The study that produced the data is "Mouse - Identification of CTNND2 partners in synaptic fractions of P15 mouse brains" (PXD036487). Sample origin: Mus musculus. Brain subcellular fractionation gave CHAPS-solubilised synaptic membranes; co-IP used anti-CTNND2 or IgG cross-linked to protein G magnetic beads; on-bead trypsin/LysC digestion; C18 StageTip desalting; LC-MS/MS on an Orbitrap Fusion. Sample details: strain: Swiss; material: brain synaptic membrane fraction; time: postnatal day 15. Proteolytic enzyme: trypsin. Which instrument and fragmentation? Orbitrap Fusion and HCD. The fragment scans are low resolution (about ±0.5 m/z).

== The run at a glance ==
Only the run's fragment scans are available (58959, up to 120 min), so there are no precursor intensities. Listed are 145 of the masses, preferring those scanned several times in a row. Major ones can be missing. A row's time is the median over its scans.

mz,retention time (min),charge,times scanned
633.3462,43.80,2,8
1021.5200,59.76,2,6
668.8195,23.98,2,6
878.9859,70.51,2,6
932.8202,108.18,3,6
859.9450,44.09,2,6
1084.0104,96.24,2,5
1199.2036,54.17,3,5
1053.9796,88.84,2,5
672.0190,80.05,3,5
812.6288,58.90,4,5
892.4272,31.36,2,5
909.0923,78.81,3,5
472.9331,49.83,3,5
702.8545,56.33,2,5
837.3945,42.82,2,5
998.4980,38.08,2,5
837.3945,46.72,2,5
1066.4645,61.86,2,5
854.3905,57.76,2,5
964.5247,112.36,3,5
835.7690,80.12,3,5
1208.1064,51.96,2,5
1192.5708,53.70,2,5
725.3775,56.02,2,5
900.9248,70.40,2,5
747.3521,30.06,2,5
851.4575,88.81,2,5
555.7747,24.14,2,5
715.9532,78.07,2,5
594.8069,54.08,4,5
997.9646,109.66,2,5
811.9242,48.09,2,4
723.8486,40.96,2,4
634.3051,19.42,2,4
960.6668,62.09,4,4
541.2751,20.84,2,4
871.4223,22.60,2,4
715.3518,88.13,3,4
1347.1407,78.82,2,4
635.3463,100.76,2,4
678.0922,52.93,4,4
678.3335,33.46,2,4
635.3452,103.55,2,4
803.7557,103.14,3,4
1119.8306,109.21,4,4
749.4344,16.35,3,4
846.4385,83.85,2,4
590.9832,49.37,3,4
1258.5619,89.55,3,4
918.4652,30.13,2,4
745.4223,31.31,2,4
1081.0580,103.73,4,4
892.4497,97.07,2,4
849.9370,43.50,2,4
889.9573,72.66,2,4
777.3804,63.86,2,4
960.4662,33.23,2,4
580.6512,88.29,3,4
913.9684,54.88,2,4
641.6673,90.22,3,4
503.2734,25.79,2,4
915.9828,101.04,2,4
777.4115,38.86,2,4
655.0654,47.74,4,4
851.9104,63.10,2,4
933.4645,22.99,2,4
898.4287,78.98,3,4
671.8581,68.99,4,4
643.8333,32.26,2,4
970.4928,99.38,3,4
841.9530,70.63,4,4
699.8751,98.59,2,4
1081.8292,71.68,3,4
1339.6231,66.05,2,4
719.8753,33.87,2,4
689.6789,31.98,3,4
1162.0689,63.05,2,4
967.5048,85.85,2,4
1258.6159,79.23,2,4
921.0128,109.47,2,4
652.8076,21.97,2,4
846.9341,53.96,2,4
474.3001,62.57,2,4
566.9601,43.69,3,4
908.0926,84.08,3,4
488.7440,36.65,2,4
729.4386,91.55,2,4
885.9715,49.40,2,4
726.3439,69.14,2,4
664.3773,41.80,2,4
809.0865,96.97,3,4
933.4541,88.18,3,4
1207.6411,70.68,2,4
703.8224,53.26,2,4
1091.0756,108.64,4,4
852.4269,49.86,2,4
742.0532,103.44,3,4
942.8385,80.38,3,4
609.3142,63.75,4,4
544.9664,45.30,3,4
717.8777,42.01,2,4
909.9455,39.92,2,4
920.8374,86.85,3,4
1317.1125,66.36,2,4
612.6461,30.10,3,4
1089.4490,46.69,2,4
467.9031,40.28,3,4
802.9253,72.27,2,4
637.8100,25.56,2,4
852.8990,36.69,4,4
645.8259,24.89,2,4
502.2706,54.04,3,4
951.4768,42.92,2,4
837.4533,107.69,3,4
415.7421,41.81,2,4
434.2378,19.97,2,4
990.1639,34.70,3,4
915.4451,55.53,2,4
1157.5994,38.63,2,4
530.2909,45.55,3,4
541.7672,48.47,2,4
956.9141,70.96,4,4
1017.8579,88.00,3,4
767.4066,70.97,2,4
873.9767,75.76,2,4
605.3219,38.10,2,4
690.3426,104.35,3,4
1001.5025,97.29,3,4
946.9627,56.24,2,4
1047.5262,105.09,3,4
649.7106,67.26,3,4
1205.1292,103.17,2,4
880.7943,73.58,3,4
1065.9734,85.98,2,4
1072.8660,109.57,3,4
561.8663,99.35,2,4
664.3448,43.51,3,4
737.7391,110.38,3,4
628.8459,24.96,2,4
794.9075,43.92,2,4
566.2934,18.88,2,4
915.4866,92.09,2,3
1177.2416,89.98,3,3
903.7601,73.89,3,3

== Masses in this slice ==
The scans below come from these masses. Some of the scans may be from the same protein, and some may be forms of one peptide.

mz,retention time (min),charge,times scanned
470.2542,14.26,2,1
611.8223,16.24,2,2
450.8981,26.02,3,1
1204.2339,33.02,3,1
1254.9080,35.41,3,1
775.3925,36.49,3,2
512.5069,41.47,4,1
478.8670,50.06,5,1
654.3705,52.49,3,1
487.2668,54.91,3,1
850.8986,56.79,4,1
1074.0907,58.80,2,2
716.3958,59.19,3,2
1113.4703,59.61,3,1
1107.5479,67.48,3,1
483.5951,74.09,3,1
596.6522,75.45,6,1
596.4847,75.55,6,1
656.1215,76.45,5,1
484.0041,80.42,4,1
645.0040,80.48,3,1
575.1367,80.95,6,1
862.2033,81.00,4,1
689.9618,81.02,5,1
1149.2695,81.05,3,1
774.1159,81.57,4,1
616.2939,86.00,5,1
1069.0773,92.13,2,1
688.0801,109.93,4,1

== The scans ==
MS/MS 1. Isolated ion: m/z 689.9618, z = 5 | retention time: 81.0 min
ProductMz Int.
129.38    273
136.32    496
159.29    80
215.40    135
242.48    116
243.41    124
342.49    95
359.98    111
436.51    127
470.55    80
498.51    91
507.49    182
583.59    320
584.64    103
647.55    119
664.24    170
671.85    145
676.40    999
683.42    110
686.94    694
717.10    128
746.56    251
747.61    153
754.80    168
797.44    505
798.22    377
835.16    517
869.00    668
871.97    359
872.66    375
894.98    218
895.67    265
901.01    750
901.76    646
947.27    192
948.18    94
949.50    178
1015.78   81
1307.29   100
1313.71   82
Interpretation: LKEIVYPTIEETHWLSNLESTHWLEHIK
Match confidence: fairly confident
From: Phosphatidylinositol-3,5-bisphosphate 3-phosphatase MTMR2 (Mtmr2, Q9Z2D1)
Fragment ions:
- 136.32: imm Y
- 159.29: imm W
- 583.59: b5
- 584.64: b5 iso1
- 647.55: b16 3+
- 746.56: b6
- 747.61: b6 iso1
- 797.44: y19 3+ or y13 2+
- 835.16: y20 3+
- 901.01: y22 3+
- 947.27: y15 2+
- 1015.78: y16 2+

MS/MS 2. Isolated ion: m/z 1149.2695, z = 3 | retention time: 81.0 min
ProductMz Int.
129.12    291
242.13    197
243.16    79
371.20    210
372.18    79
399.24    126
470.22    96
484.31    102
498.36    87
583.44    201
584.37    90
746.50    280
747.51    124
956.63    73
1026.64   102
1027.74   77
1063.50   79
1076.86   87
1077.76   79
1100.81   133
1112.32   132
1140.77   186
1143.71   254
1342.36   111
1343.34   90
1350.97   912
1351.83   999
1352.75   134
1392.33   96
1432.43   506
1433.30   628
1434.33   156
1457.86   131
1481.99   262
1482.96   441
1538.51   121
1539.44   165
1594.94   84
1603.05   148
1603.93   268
Interpretation: LKEIVYPTIEETHWLSNLESTHWLEHIK
Match confidence: fairly confident
From: Phosphatidylinositol-3,5-bisphosphate 3-phosphatase MTMR2 (Mtmr2, Q9Z2D1)
Fragment ions:
- 129.12: y1-H2O
- 242.13: b2
- 371.20: b3
- 484.31: b4
- 583.44: b5
- 584.37: b5 iso1
- 746.50: b6
- 747.51: b6 iso1
- 1063.50: y8
- 1100.81: b27 3+
- 1143.71: p-H2O 3+
- 1350.97: y22 2+
- 1432.43: y23 2+
- 1481.99: y24 2+
- 1538.51: y25 2+
- 1603.05: y26 2+

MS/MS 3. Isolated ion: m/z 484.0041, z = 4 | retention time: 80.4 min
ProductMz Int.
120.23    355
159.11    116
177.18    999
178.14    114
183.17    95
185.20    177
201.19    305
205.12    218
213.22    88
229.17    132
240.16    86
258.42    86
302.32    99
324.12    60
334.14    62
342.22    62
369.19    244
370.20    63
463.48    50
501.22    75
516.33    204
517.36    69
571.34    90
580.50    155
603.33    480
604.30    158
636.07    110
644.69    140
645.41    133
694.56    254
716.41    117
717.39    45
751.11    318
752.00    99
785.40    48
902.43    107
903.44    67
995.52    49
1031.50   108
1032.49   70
Interpretation: GFEVLVEKEWLSFGHR
Match confidence: confident
From: Phosphatidylinositol-3,5-bisphosphate 3-phosphatase MTMR2 (Mtmr2, Q9Z2D1)
Fragment ions:
- 120.23: imm F
- 159.11: imm W
- 177.18: a2
- 185.20: y3 2+
- 205.12: b2
- 302.32: y5 2+
- 334.14: b3
- 369.19: y3
- 370.20: y3 iso1
- 463.48: y11 3+
- 501.22: y12 3+
- 580.50: y9 2+
- 603.33: y5
- 604.30: y5 iso1
- 636.07: y10-H2O 2+
- 644.69: y10 2+
- 645.41: b6
- 694.56: y11 2+
- 716.41: y6
- 717.39: y6 iso1
- 751.11: y12 2+
- 902.43: y7
- 903.44: y7 iso1
- 1031.50: y8 or b9

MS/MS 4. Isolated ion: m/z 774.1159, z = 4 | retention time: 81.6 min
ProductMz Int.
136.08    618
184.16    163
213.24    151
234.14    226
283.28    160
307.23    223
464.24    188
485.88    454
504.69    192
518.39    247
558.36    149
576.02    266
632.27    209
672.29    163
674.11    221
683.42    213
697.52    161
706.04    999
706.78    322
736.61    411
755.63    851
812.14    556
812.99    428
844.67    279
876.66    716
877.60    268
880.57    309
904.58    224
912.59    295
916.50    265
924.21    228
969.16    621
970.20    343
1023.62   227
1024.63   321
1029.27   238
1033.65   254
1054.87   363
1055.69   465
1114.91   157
Interpretation: GGGYESEDAYQNAELVFLDIHNIHVM(ox)R
Match confidence: fairly confident
From: Phosphatidylinositol-3,5-bisphosphate 3-phosphatase MTMR2 (Mtmr2, Q9Z2D1)
Fragment ions:
- 136.08: imm Y
- 307.23: a4
- 464.24: b5
- 518.39: y8 2+
- 558.36: y4
- 576.02: y9 2+
- 632.27: y10 2+
- 706.04: y11 2+
- 736.61: b14 2+
- 755.63: y12 2+
- 812.14: y13 2+
- 876.66: y14 2+
- 904.58: y7-H2O
- 969.16: y16 2+
- 1029.27: b10
- 1114.91: y18 2+

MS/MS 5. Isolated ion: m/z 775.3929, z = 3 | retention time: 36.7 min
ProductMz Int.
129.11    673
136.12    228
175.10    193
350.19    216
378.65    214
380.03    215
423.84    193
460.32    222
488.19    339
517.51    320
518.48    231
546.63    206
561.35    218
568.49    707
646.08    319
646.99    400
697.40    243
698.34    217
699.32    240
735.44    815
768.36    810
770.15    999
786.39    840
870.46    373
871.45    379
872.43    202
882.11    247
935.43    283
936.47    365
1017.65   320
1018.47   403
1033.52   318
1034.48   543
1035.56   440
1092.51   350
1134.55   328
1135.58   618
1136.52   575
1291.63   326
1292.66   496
Interpretation: unassigned

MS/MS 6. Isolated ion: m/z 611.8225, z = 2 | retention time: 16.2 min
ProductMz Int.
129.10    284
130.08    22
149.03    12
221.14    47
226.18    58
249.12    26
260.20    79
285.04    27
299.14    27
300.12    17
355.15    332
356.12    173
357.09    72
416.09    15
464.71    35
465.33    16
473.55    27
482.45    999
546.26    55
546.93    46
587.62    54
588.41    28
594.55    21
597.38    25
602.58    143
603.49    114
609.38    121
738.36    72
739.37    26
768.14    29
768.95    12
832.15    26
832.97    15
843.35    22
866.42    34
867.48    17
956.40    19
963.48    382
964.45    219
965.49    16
Interpretation: MKPQEPIHSR
Match confidence: confident
From: Phosphatidylinositol-3,5-bisphosphate 3-phosphatase MTMR2 (Mtmr2, Q9Z2D1)
Fragment ions:
- 260.20: b2
- 482.45: y8 2+
- 546.26: y9 2+
- 597.38: b5-NH3
- 602.58: p-H2O 2+
- 609.38: y5
- 738.36: y6
- 739.37: y6 iso1
- 866.42: y7
- 867.48: y7 iso1
- 963.48: y8
- 964.45: y8 iso1

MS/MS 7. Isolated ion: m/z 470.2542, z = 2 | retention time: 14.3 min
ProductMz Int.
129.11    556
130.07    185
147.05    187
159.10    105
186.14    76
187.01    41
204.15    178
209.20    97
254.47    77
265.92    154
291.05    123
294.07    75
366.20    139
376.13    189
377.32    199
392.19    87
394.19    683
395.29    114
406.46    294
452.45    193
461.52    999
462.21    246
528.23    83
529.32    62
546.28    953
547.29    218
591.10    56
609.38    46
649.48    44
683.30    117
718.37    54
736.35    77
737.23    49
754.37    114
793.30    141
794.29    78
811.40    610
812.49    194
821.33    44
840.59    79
Interpretation: KGAHPGTSGK
Match confidence: confident
From: a variant or close relative of Treacle protein (Tcof1, O08784)
Fragment ions:
- 129.11: y1-H2O
- 147.05: y1
- 204.15: y2
- 291.05: y3
- 366.20: a4
- 376.13: b4-H2O
- 377.32: b4-NH3
- 392.19: y4
- 394.19: b4
- 395.29: b4 iso1
- 406.46: y9 2+
- 461.52: p-H2O 2+
- 462.21: p-NH3 2+
- 528.23: y6-H2O
- 546.28: y6
- 547.29: y6 iso1
- 649.48: b7
- 683.30: y7
- 718.37: b8-H2O
- 754.37: y8
- 793.30: b9
- 811.40: y9
- 812.49: y9 iso1

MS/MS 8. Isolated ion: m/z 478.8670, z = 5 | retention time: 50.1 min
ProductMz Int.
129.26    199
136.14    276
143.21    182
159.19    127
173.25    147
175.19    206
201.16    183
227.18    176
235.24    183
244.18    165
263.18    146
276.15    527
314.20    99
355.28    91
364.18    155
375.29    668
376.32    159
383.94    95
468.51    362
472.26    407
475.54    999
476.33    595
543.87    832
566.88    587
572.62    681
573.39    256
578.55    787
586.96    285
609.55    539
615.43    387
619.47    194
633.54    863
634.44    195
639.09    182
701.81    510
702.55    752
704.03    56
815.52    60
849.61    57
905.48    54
Interpretation: SRGRIPVLSWIHPESQATVTR
Match confidence: confident
From: Phosphatidylinositol-3,5-bisphosphate 3-phosphatase MTMR2 (Mtmr2, Q9Z2D1)
Fragment ions:
- 159.19: imm W
- 175.19: y1
- 227.18: b2-NH3
- 244.18: b2
- 276.15: y2
- 375.29: y3
- 376.32: y3 iso1
- 383.94: b7 2+
- 468.51: b12 3+
- 475.54: p-H2O 5+
- 543.87: b14 3+
- 615.43: b16 3+
- 633.54: b11 2+
- 701.81: b12 2+
- 704.03: y12-H2O 2+
- 849.61: b15-H2O 2+

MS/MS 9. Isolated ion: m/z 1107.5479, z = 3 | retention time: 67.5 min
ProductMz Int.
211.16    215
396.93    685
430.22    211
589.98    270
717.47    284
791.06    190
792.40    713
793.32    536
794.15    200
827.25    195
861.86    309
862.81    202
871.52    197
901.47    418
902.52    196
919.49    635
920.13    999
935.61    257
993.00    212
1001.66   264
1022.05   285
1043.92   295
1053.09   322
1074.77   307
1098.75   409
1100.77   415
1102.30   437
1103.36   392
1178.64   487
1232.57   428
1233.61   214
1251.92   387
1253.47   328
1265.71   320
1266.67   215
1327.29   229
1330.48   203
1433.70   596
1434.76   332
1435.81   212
Interpretation: KGTTPSDLTPDDSPLQSFPASPTSTPPPAPASR
Match confidence: fairly confident
From: Junctophilin-3 (Jph3, Q9ET77)
Fragment ions:
- 396.93: y8 2+
- 430.22: y4
- 589.98: y12 2+
- 717.47: y15 2+
- 791.06: y16 2+
- 792.40: y8
- 827.25: b16 2+
- 901.47: b9
- 902.52: b9 iso1
- 935.61: b18-H2O 2+
- 993.00: b19 2+
- 1178.64: y12
- 1265.71: y13
- 1266.67: y13 iso1
- 1433.70: y15
- 1434.76: y15 iso1

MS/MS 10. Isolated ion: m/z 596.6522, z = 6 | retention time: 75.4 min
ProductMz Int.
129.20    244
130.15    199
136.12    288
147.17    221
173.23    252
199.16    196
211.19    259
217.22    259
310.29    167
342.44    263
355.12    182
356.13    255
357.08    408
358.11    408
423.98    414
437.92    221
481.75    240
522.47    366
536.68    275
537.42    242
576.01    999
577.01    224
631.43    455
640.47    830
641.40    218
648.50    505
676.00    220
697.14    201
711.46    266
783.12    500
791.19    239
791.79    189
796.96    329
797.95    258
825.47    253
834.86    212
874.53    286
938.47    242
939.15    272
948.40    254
Interpretation: KLKEIVYPTIEETHWLSNLESTHWLEHIK picked at isotope +1
Match confidence: fairly confident
Not ruled out: KLKEIVYPTIEETHWLSN(deam)LESTHWLEHIK (doubtful)
Deamidation and a 13C precursor both add about 1 Da.
From: Phosphatidylinositol-3,5-bisphosphate 3-phosphatase MTMR2 (Mtmr2, Q9Z2D1)
Fragment ions under the best match:
- 136.12: imm Y
- 147.17: y1
- 199.16: y3 2+
- 437.92: b7 2+
- 481.75: y7 2+
- 576.01: y9 2+
- 640.47: y10 2+
- 697.14: y11 2+
- 711.46: b6
- 825.47: y6
- 834.86: y20 3+
- 874.53: b7

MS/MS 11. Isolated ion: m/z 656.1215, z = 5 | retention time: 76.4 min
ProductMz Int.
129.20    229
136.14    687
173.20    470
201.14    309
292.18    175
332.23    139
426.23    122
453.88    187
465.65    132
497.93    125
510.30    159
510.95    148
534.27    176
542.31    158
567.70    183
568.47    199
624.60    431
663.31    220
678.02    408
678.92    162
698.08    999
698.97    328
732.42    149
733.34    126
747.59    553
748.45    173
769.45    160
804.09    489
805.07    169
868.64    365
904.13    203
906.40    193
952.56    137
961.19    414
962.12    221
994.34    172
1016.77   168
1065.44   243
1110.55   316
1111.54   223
Interpretation: AKGGGYESEDAYQNAELVFLDIHNIHVMR
Match confidence: confident
From: Phosphatidylinositol-3,5-bisphosphate 3-phosphatase MTMR2 (Mtmr2, Q9Z2D1)
Fragment ions:
- 129.20: b3 2+
- 136.14: imm Y
- 332.23: b7 2+
- 453.88: y7 2+
- 497.93: b10 2+
- 510.30: y8 2+
- 534.27: b6
- 542.31: y4
- 567.70: y9 2+
- 624.60: y10 2+
- 663.31: b7
- 698.08: y11 2+
- 732.42: b8-H2O or y18-H2O 3+
- 747.59: y12 2+
- 769.45: y6
- 804.09: y13 2+
- 868.64: y14 2+
- 904.13: y15 2+
- 906.40: y7
- 961.19: y16 2+
- 994.34: b10
- 1065.44: b11

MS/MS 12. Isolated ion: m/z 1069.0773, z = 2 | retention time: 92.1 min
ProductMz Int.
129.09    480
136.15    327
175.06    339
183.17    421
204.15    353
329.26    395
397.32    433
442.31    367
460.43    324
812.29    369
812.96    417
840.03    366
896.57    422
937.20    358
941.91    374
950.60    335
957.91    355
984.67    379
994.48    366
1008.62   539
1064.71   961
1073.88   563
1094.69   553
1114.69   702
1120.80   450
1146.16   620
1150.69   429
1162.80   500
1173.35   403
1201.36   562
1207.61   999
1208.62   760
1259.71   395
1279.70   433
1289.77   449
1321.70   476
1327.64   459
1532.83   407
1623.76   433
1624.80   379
Interpretation: TVQLYGPTYFAPVINQVAR
Match confidence: fairly confident
From: Copine-9 (Cpne9, Q1RLL3)
Fragment ions:
- 136.15: imm Y
- 175.06: y1
- 183.17: b2-H2O
- 329.26: b3
- 442.31: b4
- 896.57: y8
- 1114.69: y10
- 1532.83: y14

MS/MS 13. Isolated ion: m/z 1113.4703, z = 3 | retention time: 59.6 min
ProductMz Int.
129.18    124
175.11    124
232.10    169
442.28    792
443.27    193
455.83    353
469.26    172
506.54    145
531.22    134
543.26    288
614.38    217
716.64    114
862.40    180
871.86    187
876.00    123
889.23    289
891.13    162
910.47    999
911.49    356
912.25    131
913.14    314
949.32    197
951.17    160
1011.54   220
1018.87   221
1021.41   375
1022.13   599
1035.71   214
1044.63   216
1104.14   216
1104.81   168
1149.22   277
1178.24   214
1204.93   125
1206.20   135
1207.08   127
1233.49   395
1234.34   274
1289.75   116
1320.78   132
Interpretation: AMAQEDSESLEEDSSSEEEDETPAQATPLGR
Match confidence: fairly confident
From: Treacle protein (Tcof1, O08784)
Fragment ions:
- 175.11: y1
- 232.10: y2
- 442.28: y4
- 443.27: y4 iso1
- 455.83: y9 2+
- 506.54: y10 2+
- 531.22: b5
- 543.26: y5
- 614.38: y6
- 862.40: b8
- 910.47: y9
- 911.49: y9 iso1
- 913.14: b17 2+
- 949.32: b9
- 1011.54: y10
- 1206.20: b22-H2O 2+

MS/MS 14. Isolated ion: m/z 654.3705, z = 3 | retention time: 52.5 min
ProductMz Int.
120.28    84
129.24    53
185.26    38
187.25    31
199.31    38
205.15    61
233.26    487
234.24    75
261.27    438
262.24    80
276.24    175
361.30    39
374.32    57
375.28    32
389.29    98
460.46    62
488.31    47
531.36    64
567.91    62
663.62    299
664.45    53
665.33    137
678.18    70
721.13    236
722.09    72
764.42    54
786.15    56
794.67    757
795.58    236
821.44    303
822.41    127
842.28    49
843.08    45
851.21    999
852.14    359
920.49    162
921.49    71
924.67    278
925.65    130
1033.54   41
Interpretation: IFIFDARPSVNAVANKAK
Match confidence: fairly confident
From: Phosphatidylinositol-3,5-bisphosphate 3-phosphatase MTMR2 (Mtmr2, Q9Z2D1)
Fragment ions:
- 120.28: imm F
- 129.24: y1-H2O
- 233.26: a2
- 261.27: b2
- 374.32: b3
- 460.46: y4
- 531.36: y5
- 567.91: y16 3+
- 663.62: y13 2+
- 721.13: y14 2+
- 794.67: y15 2+
- 842.28: y16-H2O 2+
- 851.21: y16 2+
- 924.67: y17 2+

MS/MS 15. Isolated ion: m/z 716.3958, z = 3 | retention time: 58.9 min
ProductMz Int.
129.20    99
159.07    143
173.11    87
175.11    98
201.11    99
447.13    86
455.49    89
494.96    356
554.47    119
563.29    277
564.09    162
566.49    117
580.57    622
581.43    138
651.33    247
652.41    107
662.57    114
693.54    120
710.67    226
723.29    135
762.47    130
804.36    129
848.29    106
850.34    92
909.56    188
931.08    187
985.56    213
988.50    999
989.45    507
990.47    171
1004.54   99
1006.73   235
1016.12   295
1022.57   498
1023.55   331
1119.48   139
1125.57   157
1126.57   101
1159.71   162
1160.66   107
Interpretation: GRIPVLSWIHPESQATVTR
Match confidence: fairly confident
From: Phosphatidylinositol-3,5-bisphosphate 3-phosphatase MTMR2 (Mtmr2, Q9Z2D1)
Fragment ions:
- 159.07: imm W
- 175.11: y1
- 455.49: b8 2+
- 494.96: y9 2+
- 554.47: y10-H2O 2+
- 563.29: y10 2+
- 580.57: b10 2+
- 693.54: b12 2+
- 710.67: p-H2O 3+
- 762.47: y7
- 909.56: b8
- 988.50: y9
- 989.45: y9 iso1
- 1022.57: b9
- 1023.55: b9 iso1
- 1125.57: y10
- 1126.57: y10 iso1
- 1159.71: b10
- 1160.66: b10 iso1

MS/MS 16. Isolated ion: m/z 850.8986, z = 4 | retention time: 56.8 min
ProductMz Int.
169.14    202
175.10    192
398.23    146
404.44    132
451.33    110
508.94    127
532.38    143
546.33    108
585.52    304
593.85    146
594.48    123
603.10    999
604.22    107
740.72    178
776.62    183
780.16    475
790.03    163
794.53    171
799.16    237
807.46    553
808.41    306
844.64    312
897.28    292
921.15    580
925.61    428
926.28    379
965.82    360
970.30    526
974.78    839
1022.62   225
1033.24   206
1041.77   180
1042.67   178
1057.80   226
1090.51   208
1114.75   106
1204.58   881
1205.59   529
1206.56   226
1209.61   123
Interpretation: KASGTTAQSSSSESEDGDEDLIPATQPSTYALR picked at isotope +1
Match confidence: tentative
From: Treacle protein (Tcof1, O08784), if the peptide is right
Fragment ions:
- 175.10: y1
- 404.44: y7 2+
- 546.33: b6
- 603.10: y11 2+
- 807.46: y7
- 808.41: y7 iso1
- 1041.77: b21 2+
- 1090.51: y10-NH3
- 1204.58: y11
- 1205.59: y11 iso1

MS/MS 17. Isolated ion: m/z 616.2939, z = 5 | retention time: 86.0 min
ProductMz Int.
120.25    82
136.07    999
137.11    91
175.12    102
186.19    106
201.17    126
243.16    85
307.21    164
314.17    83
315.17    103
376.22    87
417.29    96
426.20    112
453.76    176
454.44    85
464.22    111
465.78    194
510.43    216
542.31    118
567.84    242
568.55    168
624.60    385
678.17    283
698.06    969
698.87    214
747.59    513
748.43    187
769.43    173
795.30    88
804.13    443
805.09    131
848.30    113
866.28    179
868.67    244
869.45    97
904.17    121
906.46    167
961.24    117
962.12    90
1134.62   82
Against scan 4, the neutral mass is about 16.00 Da lighter. The peaks in common include that scan's b5. Shifted by that mass, divided by the ion's charge: that scan's y4 to 542.31, y8 2+ to 510.43, y9 2+ to 567.84, y10 2+ to 624.60, y11 2+ to 698.06.
Interpretation: GGGYESEDAYQNAELVFLDIHNIHVMR
Match confidence: confident
From: Phosphatidylinositol-3,5-bisphosphate 3-phosphatase MTMR2 (Mtmr2, Q9Z2D1)
Fragment ions:
- 120.25: imm F
- 136.07: imm Y
- 175.12: y1
- 307.21: a4
- 453.76: y7 2+
- 464.22: b5
- 510.43: y8 2+
- 542.31: y4
- 567.84: y9 2+
- 624.60: y10 2+
- 698.06: y11 2+
- 747.59: y12 2+
- 769.43: y6
- 795.30: b8
- 804.13: y13 2+
- 848.30: b9-H2O
- 866.28: b9
- 868.67: y14 2+
- 904.17: y15 2+
- 906.46: y7
- 961.24: y16 2+
- 1134.62: y9

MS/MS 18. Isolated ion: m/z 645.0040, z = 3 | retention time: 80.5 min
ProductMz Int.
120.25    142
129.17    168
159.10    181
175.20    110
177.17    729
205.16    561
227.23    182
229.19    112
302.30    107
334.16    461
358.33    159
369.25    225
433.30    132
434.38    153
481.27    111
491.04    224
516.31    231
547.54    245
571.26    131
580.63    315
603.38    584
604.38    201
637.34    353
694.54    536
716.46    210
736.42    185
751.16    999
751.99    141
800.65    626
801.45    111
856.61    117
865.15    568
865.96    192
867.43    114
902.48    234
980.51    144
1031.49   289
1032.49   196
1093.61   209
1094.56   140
The same neutral mass as scan 3, in a different charge state and at about the same time. The peaks in common include scan 3's y3, y5, y5 2+, y6, y7, y9 2+, y11 2+ and y12 2+.
Interpretation: GFEVLVEKEWLSFGHR
Match confidence: confident
From: Phosphatidylinositol-3,5-bisphosphate 3-phosphatase MTMR2 (Mtmr2, Q9Z2D1)
Fragment ions:
- 120.25: imm F
- 159.10: imm W
- 175.20: y1
- 177.17: a2
- 205.16: b2
- 302.30: y5 2+
- 334.16: b3
- 369.25: y3
- 433.30: b4
- 580.63: y9 2+
- 603.38: y5
- 604.38: y5 iso1
- 694.54: y11 2+
- 716.46: y6
- 751.16: y12 2+
- 800.65: y13 2+
- 865.15: y14 2+
- 902.48: y7
- 1031.49: y8 or b9

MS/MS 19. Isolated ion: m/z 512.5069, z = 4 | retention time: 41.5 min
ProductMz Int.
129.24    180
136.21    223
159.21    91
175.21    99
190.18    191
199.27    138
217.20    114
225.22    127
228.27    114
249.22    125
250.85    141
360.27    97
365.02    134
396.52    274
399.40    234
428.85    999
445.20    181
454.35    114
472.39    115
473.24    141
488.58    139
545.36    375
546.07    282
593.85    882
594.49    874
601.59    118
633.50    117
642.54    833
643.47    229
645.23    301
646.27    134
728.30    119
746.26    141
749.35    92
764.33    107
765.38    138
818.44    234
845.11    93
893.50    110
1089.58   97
Interpretation: SHGYMSTPPPVKEYLQGR
Match confidence: confident
From: Protein FAM210A (Fam210a, Q8BGY7)
Fragment ions:
- 136.21: imm Y
- 175.21: y1
- 225.22: b2
- 360.27: y3
- 396.52: y10 3+
- 428.85: y11 3+
- 445.20: b4
- 473.24: y4
- 545.36: y9 2+
- 593.85: y10 2+
- 642.54: y11 2+
- 645.23: b6-H2O
- 646.27: b6-H2O iso1
- 746.26: b7-H2O
- 764.33: b7
- 765.38: y6
- 893.50: y7
- 1089.58: y9

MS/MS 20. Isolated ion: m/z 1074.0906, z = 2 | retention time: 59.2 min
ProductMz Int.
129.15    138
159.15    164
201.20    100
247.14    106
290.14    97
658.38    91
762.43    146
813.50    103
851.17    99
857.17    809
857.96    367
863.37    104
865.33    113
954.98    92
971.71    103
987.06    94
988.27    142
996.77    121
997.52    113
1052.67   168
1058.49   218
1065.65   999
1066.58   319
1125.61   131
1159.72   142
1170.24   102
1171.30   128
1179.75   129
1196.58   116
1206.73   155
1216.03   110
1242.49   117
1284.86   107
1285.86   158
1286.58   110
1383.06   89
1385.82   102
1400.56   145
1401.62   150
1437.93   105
Same neutral mass as scan 15, in a different charge state and at about the same time. Recurring here: scan 15's b10, y7 and y10.
Interpretation: GRIPVLSWIHPESQATVTR
Match confidence: tentative
From: Phosphatidylinositol-3,5-bisphosphate 3-phosphatase MTMR2 (Mtmr2, Q9Z2D1), if the peptide is right
Fragment ions:
- 159.15: imm W
- 658.38: y6-NH3
- 762.43: y7
- 987.06: b18 2+
- 1125.61: y10
- 1159.72: b10
- 1385.82: b12

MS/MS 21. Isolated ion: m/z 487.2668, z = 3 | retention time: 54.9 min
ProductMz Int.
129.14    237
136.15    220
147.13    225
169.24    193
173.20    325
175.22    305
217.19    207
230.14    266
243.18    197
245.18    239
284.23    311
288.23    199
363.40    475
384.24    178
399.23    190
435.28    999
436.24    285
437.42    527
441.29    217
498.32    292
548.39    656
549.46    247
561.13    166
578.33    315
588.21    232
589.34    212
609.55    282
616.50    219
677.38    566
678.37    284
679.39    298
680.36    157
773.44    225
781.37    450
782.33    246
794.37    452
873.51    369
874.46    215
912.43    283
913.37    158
Interpretation: NQRVPADMIFLR
Match confidence: confident
From: Probable phospholipid-transporting ATPase IIA (Atp9a, O70228)
Fragment ions:
- 175.22: y1
- 243.18: b2
- 288.23: y2
- 399.23: b3
- 435.28: y3
- 436.24: y3 iso1
- 498.32: b4
- 548.39: y4
- 549.46: y4 iso1
- 609.55: y10 2+
- 679.39: y5
- 680.36: y5 iso1
- 781.37: b7
- 782.33: b7 iso1
- 794.37: y6
- 912.43: b8
- 913.37: b8 iso1

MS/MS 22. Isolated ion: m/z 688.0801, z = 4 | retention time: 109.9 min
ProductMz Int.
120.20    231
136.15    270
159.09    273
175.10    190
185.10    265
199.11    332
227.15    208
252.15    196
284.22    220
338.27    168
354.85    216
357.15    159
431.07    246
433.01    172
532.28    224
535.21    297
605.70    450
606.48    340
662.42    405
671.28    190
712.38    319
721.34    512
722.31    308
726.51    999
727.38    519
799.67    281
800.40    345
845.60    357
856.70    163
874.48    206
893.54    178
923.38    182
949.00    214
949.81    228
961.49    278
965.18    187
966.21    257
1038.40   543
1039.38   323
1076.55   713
Interpretation: NHADADRSPVFLQFIDCVWQMTR
Match confidence: confident
From: Phosphatidylinositol-3,5-bisphosphate 3-phosphatase MTMR2 (Mtmr2, Q9Z2D1)
Fragment ions:
- 120.20: imm F
- 159.09: imm W
- 175.10: y1
- 252.15: b2
- 532.28: b10 2+
- 535.21: y4
- 605.70: b11 2+
- 662.42: b12 2+
- 721.34: y5
- 722.31: y5 iso1
- 726.51: b13 2+
- 799.67: b14 2+
- 856.70: b15 2+
- 893.54: y14 2+
- 923.38: y7
- 1038.40: y8
- 1039.38: y8 iso1

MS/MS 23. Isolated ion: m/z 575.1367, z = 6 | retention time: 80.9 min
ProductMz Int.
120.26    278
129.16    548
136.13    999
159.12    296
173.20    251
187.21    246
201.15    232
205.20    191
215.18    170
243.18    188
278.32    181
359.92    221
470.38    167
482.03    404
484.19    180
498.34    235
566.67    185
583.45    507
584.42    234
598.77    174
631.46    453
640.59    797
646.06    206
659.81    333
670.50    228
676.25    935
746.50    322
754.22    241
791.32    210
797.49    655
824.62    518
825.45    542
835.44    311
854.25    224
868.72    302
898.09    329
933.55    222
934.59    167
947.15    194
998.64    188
The same neutral mass as scan 1, at another charge and at about the same time. Shared peaks include scan 1's b5, b6 and y15 2+.
Interpretation: LKEIVYPTIEETHWLSNLESTHWLEHIK
Match confidence: fairly confident
From: Phosphatidylinositol-3,5-bisphosphate 3-phosphatase MTMR2 (Mtmr2, Q9Z2D1)
Fragment ions:
- 129.16: y1-H2O
- 136.13: imm Y
- 159.12: imm W
- 482.03: y7 2+
- 484.19: b4
- 583.45: b5
- 584.42: b5 iso1
- 640.59: y10 2+
- 746.50: b6
- 754.22: y12 2+ or y18 3+
- 797.49: y19 3+ or y13 2+
- 825.45: y6
- 854.25: y14 2+
- 868.72: y21 3+
- 947.15: y15 2+

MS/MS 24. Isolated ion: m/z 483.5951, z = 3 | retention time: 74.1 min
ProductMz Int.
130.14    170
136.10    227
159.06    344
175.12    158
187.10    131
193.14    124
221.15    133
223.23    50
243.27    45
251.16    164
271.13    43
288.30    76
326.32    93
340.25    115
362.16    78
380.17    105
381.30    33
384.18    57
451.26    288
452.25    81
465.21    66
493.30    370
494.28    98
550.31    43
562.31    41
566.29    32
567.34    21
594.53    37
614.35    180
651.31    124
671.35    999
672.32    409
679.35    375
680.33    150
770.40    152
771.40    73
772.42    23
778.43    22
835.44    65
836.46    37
Interpretation: HLELWVGYYIR
Match confidence: confident
From: Phosphatidylinositol-3,5-bisphosphate 3-phosphatase MTMR2 (Mtmr2, Q9Z2D1)
Fragment ions:
- 136.10: imm Y
- 159.06: imm W
- 175.12: y1
- 223.23: a2
- 251.16: b2
- 271.13: y2-NH3
- 288.30: y2
- 340.25: b5 2+
- 362.16: b3-H2O
- 380.17: b3
- 381.30: b3 iso1
- 451.26: y3
- 452.25: y3 iso1
- 493.30: b4
- 494.28: b4 iso1
- 614.35: y4
- 671.35: y5
- 672.32: y5 iso1
- 679.35: b5
- 680.33: b5 iso1
- 770.40: y6
- 771.40: y6 iso1
- 778.43: b6
- 835.44: b7
- 836.46: b7 iso1

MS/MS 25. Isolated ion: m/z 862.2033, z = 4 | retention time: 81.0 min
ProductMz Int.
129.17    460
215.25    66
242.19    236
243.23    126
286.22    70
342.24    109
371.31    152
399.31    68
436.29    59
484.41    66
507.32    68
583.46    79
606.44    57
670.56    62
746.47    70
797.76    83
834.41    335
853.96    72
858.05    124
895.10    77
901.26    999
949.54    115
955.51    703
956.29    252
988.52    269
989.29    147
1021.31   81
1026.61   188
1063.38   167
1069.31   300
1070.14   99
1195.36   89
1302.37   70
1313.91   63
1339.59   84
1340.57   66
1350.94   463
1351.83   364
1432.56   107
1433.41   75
Same neutral mass as scan 2, at another charge and at about the same time. Shared peaks include scan 2's b2, b3, b4, b5, b6, y22 2+ and y23 2+.
Interpretation: LKEIVYPTIEETHWLSNLESTHWLEHIK
Match confidence: fairly confident
From: Phosphatidylinositol-3,5-bisphosphate 3-phosphatase MTMR2 (Mtmr2, Q9Z2D1)
Fragment ions:
- 129.17: y1-H2O
- 242.19: b2
- 371.31: b3
- 484.41: b4
- 583.46: b5
- 746.47: b6
- 853.96: y14 2+
- 858.05: p-H2O 4+
- 901.26: y22 3+
- 949.54: y23-H2O 3+ or y23-NH3 3+
- 955.51: y23 3+
- 988.52: y24 3+
- 1069.31: y26 3+
- 1195.36: y19 2+
- 1350.94: y22 2+
- 1432.56: y23 2+

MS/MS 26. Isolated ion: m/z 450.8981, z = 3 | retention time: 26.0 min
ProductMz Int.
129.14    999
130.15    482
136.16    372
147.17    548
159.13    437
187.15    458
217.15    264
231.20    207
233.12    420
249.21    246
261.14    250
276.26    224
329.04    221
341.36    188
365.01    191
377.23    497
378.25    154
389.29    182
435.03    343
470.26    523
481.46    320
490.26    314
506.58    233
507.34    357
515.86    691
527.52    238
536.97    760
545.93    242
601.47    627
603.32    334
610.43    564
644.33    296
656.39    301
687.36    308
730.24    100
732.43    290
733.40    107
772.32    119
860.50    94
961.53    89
Interpretation: MEETKELITEK
Match confidence: confident
From: Protein FAM210A (Fam210a, Q8BGY7)
Fragment ions:
- 129.14: y1-H2O
- 147.17: y1
- 233.12: a2
- 261.14: b2
- 276.26: y2
- 377.23: y3
- 378.25: y3 iso1
- 481.46: y8 2+
- 490.26: y4
- 545.93: y9 2+
- 610.43: y10 2+
- 730.24: b6-H2O
- 732.43: y6
- 733.40: y6 iso1
- 860.50: y7
- 961.53: y8

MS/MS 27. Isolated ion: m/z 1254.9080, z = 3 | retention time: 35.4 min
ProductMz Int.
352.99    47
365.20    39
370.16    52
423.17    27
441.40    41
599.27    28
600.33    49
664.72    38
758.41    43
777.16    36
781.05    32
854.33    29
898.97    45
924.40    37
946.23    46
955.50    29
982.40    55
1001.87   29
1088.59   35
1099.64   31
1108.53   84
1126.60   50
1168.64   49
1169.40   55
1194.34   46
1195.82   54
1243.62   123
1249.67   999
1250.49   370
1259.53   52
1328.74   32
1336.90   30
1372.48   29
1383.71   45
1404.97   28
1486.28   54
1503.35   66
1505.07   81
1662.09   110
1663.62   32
Interpretation: QQLAPGYPKAPGSSEDSSDTSSEDEEDAKRPQMPK
Match confidence: fairly confident
From: a variant or close relative of Treacle protein (Tcof1, O08784)
Fragment ions:
- 370.16: b3
- 423.17: b4-H2O
- 441.40: b4
- 758.41: b7
- 924.40: y16 2+
- 955.50: y8
- 1108.53: y31 3+
- 1126.60: y20 2+
- 1328.74: y11
- 1503.35: y28 2+
- 1662.09: y31 2+

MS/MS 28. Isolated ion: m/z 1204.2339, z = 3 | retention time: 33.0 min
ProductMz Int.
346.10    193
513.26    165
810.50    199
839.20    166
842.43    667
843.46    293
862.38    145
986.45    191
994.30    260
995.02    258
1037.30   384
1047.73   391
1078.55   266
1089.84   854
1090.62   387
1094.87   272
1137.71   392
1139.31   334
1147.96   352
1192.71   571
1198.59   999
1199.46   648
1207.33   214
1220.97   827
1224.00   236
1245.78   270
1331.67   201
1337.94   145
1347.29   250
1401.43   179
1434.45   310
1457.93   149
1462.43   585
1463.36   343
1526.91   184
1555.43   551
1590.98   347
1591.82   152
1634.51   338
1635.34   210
Interpretation: SGTVSAGQGSSSSEDSSISSDETDVEVKSPAKPAQAK
Match confidence: tentative
From: Treacle protein (Tcof1, O08784), if the peptide is right
Fragment ions:
- 346.10: y3
- 513.26: y10 2+
- 810.50: y8
- 994.30: y19 2+
- 1037.30: y31 3+
- 1089.84: y33 3+
- 1137.71: y22 2+
- 1198.59: p-H2O 3+
- 1401.43: b29 2+
- 1462.43: y29 2+

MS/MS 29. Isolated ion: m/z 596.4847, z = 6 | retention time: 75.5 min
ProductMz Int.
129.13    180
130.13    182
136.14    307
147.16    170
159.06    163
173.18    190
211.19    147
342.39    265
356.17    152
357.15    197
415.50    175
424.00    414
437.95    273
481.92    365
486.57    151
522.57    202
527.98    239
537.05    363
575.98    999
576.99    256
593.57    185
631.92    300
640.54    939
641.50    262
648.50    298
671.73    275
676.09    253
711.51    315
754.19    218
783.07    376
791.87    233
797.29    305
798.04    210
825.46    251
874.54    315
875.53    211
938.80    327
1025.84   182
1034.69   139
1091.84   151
Compared with scan 23, this peptide measures about 128.09 Da heavier. Shared peaks include that scan's y6, y7 2+ and y10 2+. Moved by the same mass: that scan's b5 to 711.51 (b6 here), b6 to 874.54 (b7 here).
Interpretation: KLKEIVYPTIEETHWLSNLESTHWLEHIK
Match confidence: confident
From: Phosphatidylinositol-3,5-bisphosphate 3-phosphatase MTMR2 (Mtmr2, Q9Z2D1)
Fragment ions:
- 129.13: y1-H2O
- 130.13: y1-NH3
- 136.14: imm Y
- 147.16: y1
- 159.06: imm W
- 342.39: a3
- 356.17: b6 2+
- 437.95: b7 2+
- 481.92: y7 2+
- 486.57: b8 2+
- 537.05: b9 2+
- 575.98: y9 2+
- 631.92: y15 3+
- 640.54: y10 2+
- 711.51: b6
- 754.19: y12 2+ or y18 3+
- 797.29: y19 3+ or y13 2+
- 825.46: y6
- 874.54: b7
- 875.53: b7 iso1
- 1025.84: b17-H2O 2+ or y25 3+
- 1034.69: b17 2+
- 1091.84: b18 2+

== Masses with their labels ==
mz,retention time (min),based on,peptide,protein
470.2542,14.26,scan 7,KGAHPGTSGK,a variant or close relative of Tcof1
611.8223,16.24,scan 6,MKPQEPIHSR,Mtmr2
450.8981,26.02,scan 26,MEETKELITEK,Fam210a
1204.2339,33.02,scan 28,SGTVSAGQGSSSSEDSSISSDETDVEVKSPAKPAQAK (uncertain),"Tcof1, if the peptide is right"
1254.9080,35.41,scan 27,QQLAPGYPKAPGSSEDSSDTSSEDEEDAKRPQMPK,a variant or close relative of Tcof1
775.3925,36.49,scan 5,unknown,-
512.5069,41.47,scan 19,SHGYMSTPPPVKEYLQGR,Fam210a
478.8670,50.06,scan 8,SRGRIPVLSWIHPESQATVTR,Mtmr2
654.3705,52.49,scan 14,IFIFDARPSVNAVANKAK,Mtmr2
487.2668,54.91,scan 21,NQRVPADMIFLR,Atp9a
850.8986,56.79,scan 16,KASGTTAQSSSSESEDGDEDLIPATQPSTYALR picked at isotope +1 (uncertain),"Tcof1, if the peptide is right"
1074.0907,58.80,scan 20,GRIPVLSWIHPESQATVTR (uncertain),"Mtmr2, if the peptide is right"
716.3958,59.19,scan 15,GRIPVLSWIHPESQATVTR,Mtmr2
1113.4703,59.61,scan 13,AMAQEDSESLEEDSSSEEEDETPAQATPLGR,Tcof1
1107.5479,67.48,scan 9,KGTTPSDLTPDDSPLQSFPASPTSTPPPAPASR,Jph3
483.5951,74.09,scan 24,HLELWVGYYIR,Mtmr2
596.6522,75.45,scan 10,KLKEIVYPTIEETHWLSNLESTHWLEHIK picked at isotope +1,Mtmr2
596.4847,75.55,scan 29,KLKEIVYPTIEETHWLSNLESTHWLEHIK,Mtmr2
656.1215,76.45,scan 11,AKGGGYESEDAYQNAELVFLDIHNIHVMR,Mtmr2
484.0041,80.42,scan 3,GFEVLVEKEWLSFGHR,Mtmr2
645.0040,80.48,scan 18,GFEVLVEKEWLSFGHR,Mtmr2
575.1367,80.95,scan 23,LKEIVYPTIEETHWLSNLESTHWLEHIK,Mtmr2
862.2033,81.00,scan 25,LKEIVYPTIEETHWLSNLESTHWLEHIK,Mtmr2
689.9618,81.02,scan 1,LKEIVYPTIEETHWLSNLESTHWLEHIK,Mtmr2
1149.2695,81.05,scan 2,LKEIVYPTIEETHWLSNLESTHWLEHIK,Mtmr2
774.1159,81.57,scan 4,GGGYESEDAYQNAELVFLDIHNIHVM(ox)R,Mtmr2
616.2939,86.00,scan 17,GGGYESEDAYQNAELVFLDIHNIHVMR,Mtmr2
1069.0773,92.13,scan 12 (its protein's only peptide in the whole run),TVQLYGPTYFAPVINQVAR,Cpne9 (rests on one peptide)
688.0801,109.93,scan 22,NHADADRSPVFLQFIDCVWQMTR,Mtmr2

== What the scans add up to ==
- Scans 1, 2, 3, 4, 6, 8, 10, 11, 14, 15, 17, 18, 22, 23, 24, 25 and 29: 11 peptides of Phosphatidylinositol-3,5-bisphosphate 3-phosphatase MTMR2 (Mtmr2, Q9Z2D1). These scans cover residues 263-283, 316-360, 365-393, 444-459, 470-492, 572-582 and 587-596 of its 643 residues. Scan 20 may belong here too.
- Scans 7, 13 and 27: 3 peptides of Treacle protein (Tcof1, O08784) or of its close relatives. Scans 16 and 28 may belong here too.
- Scans 19 and 26: 2 peptides of Protein FAM210A (Fam210a, Q8BGY7). These scans cover residues 219-247 of its 273 residues.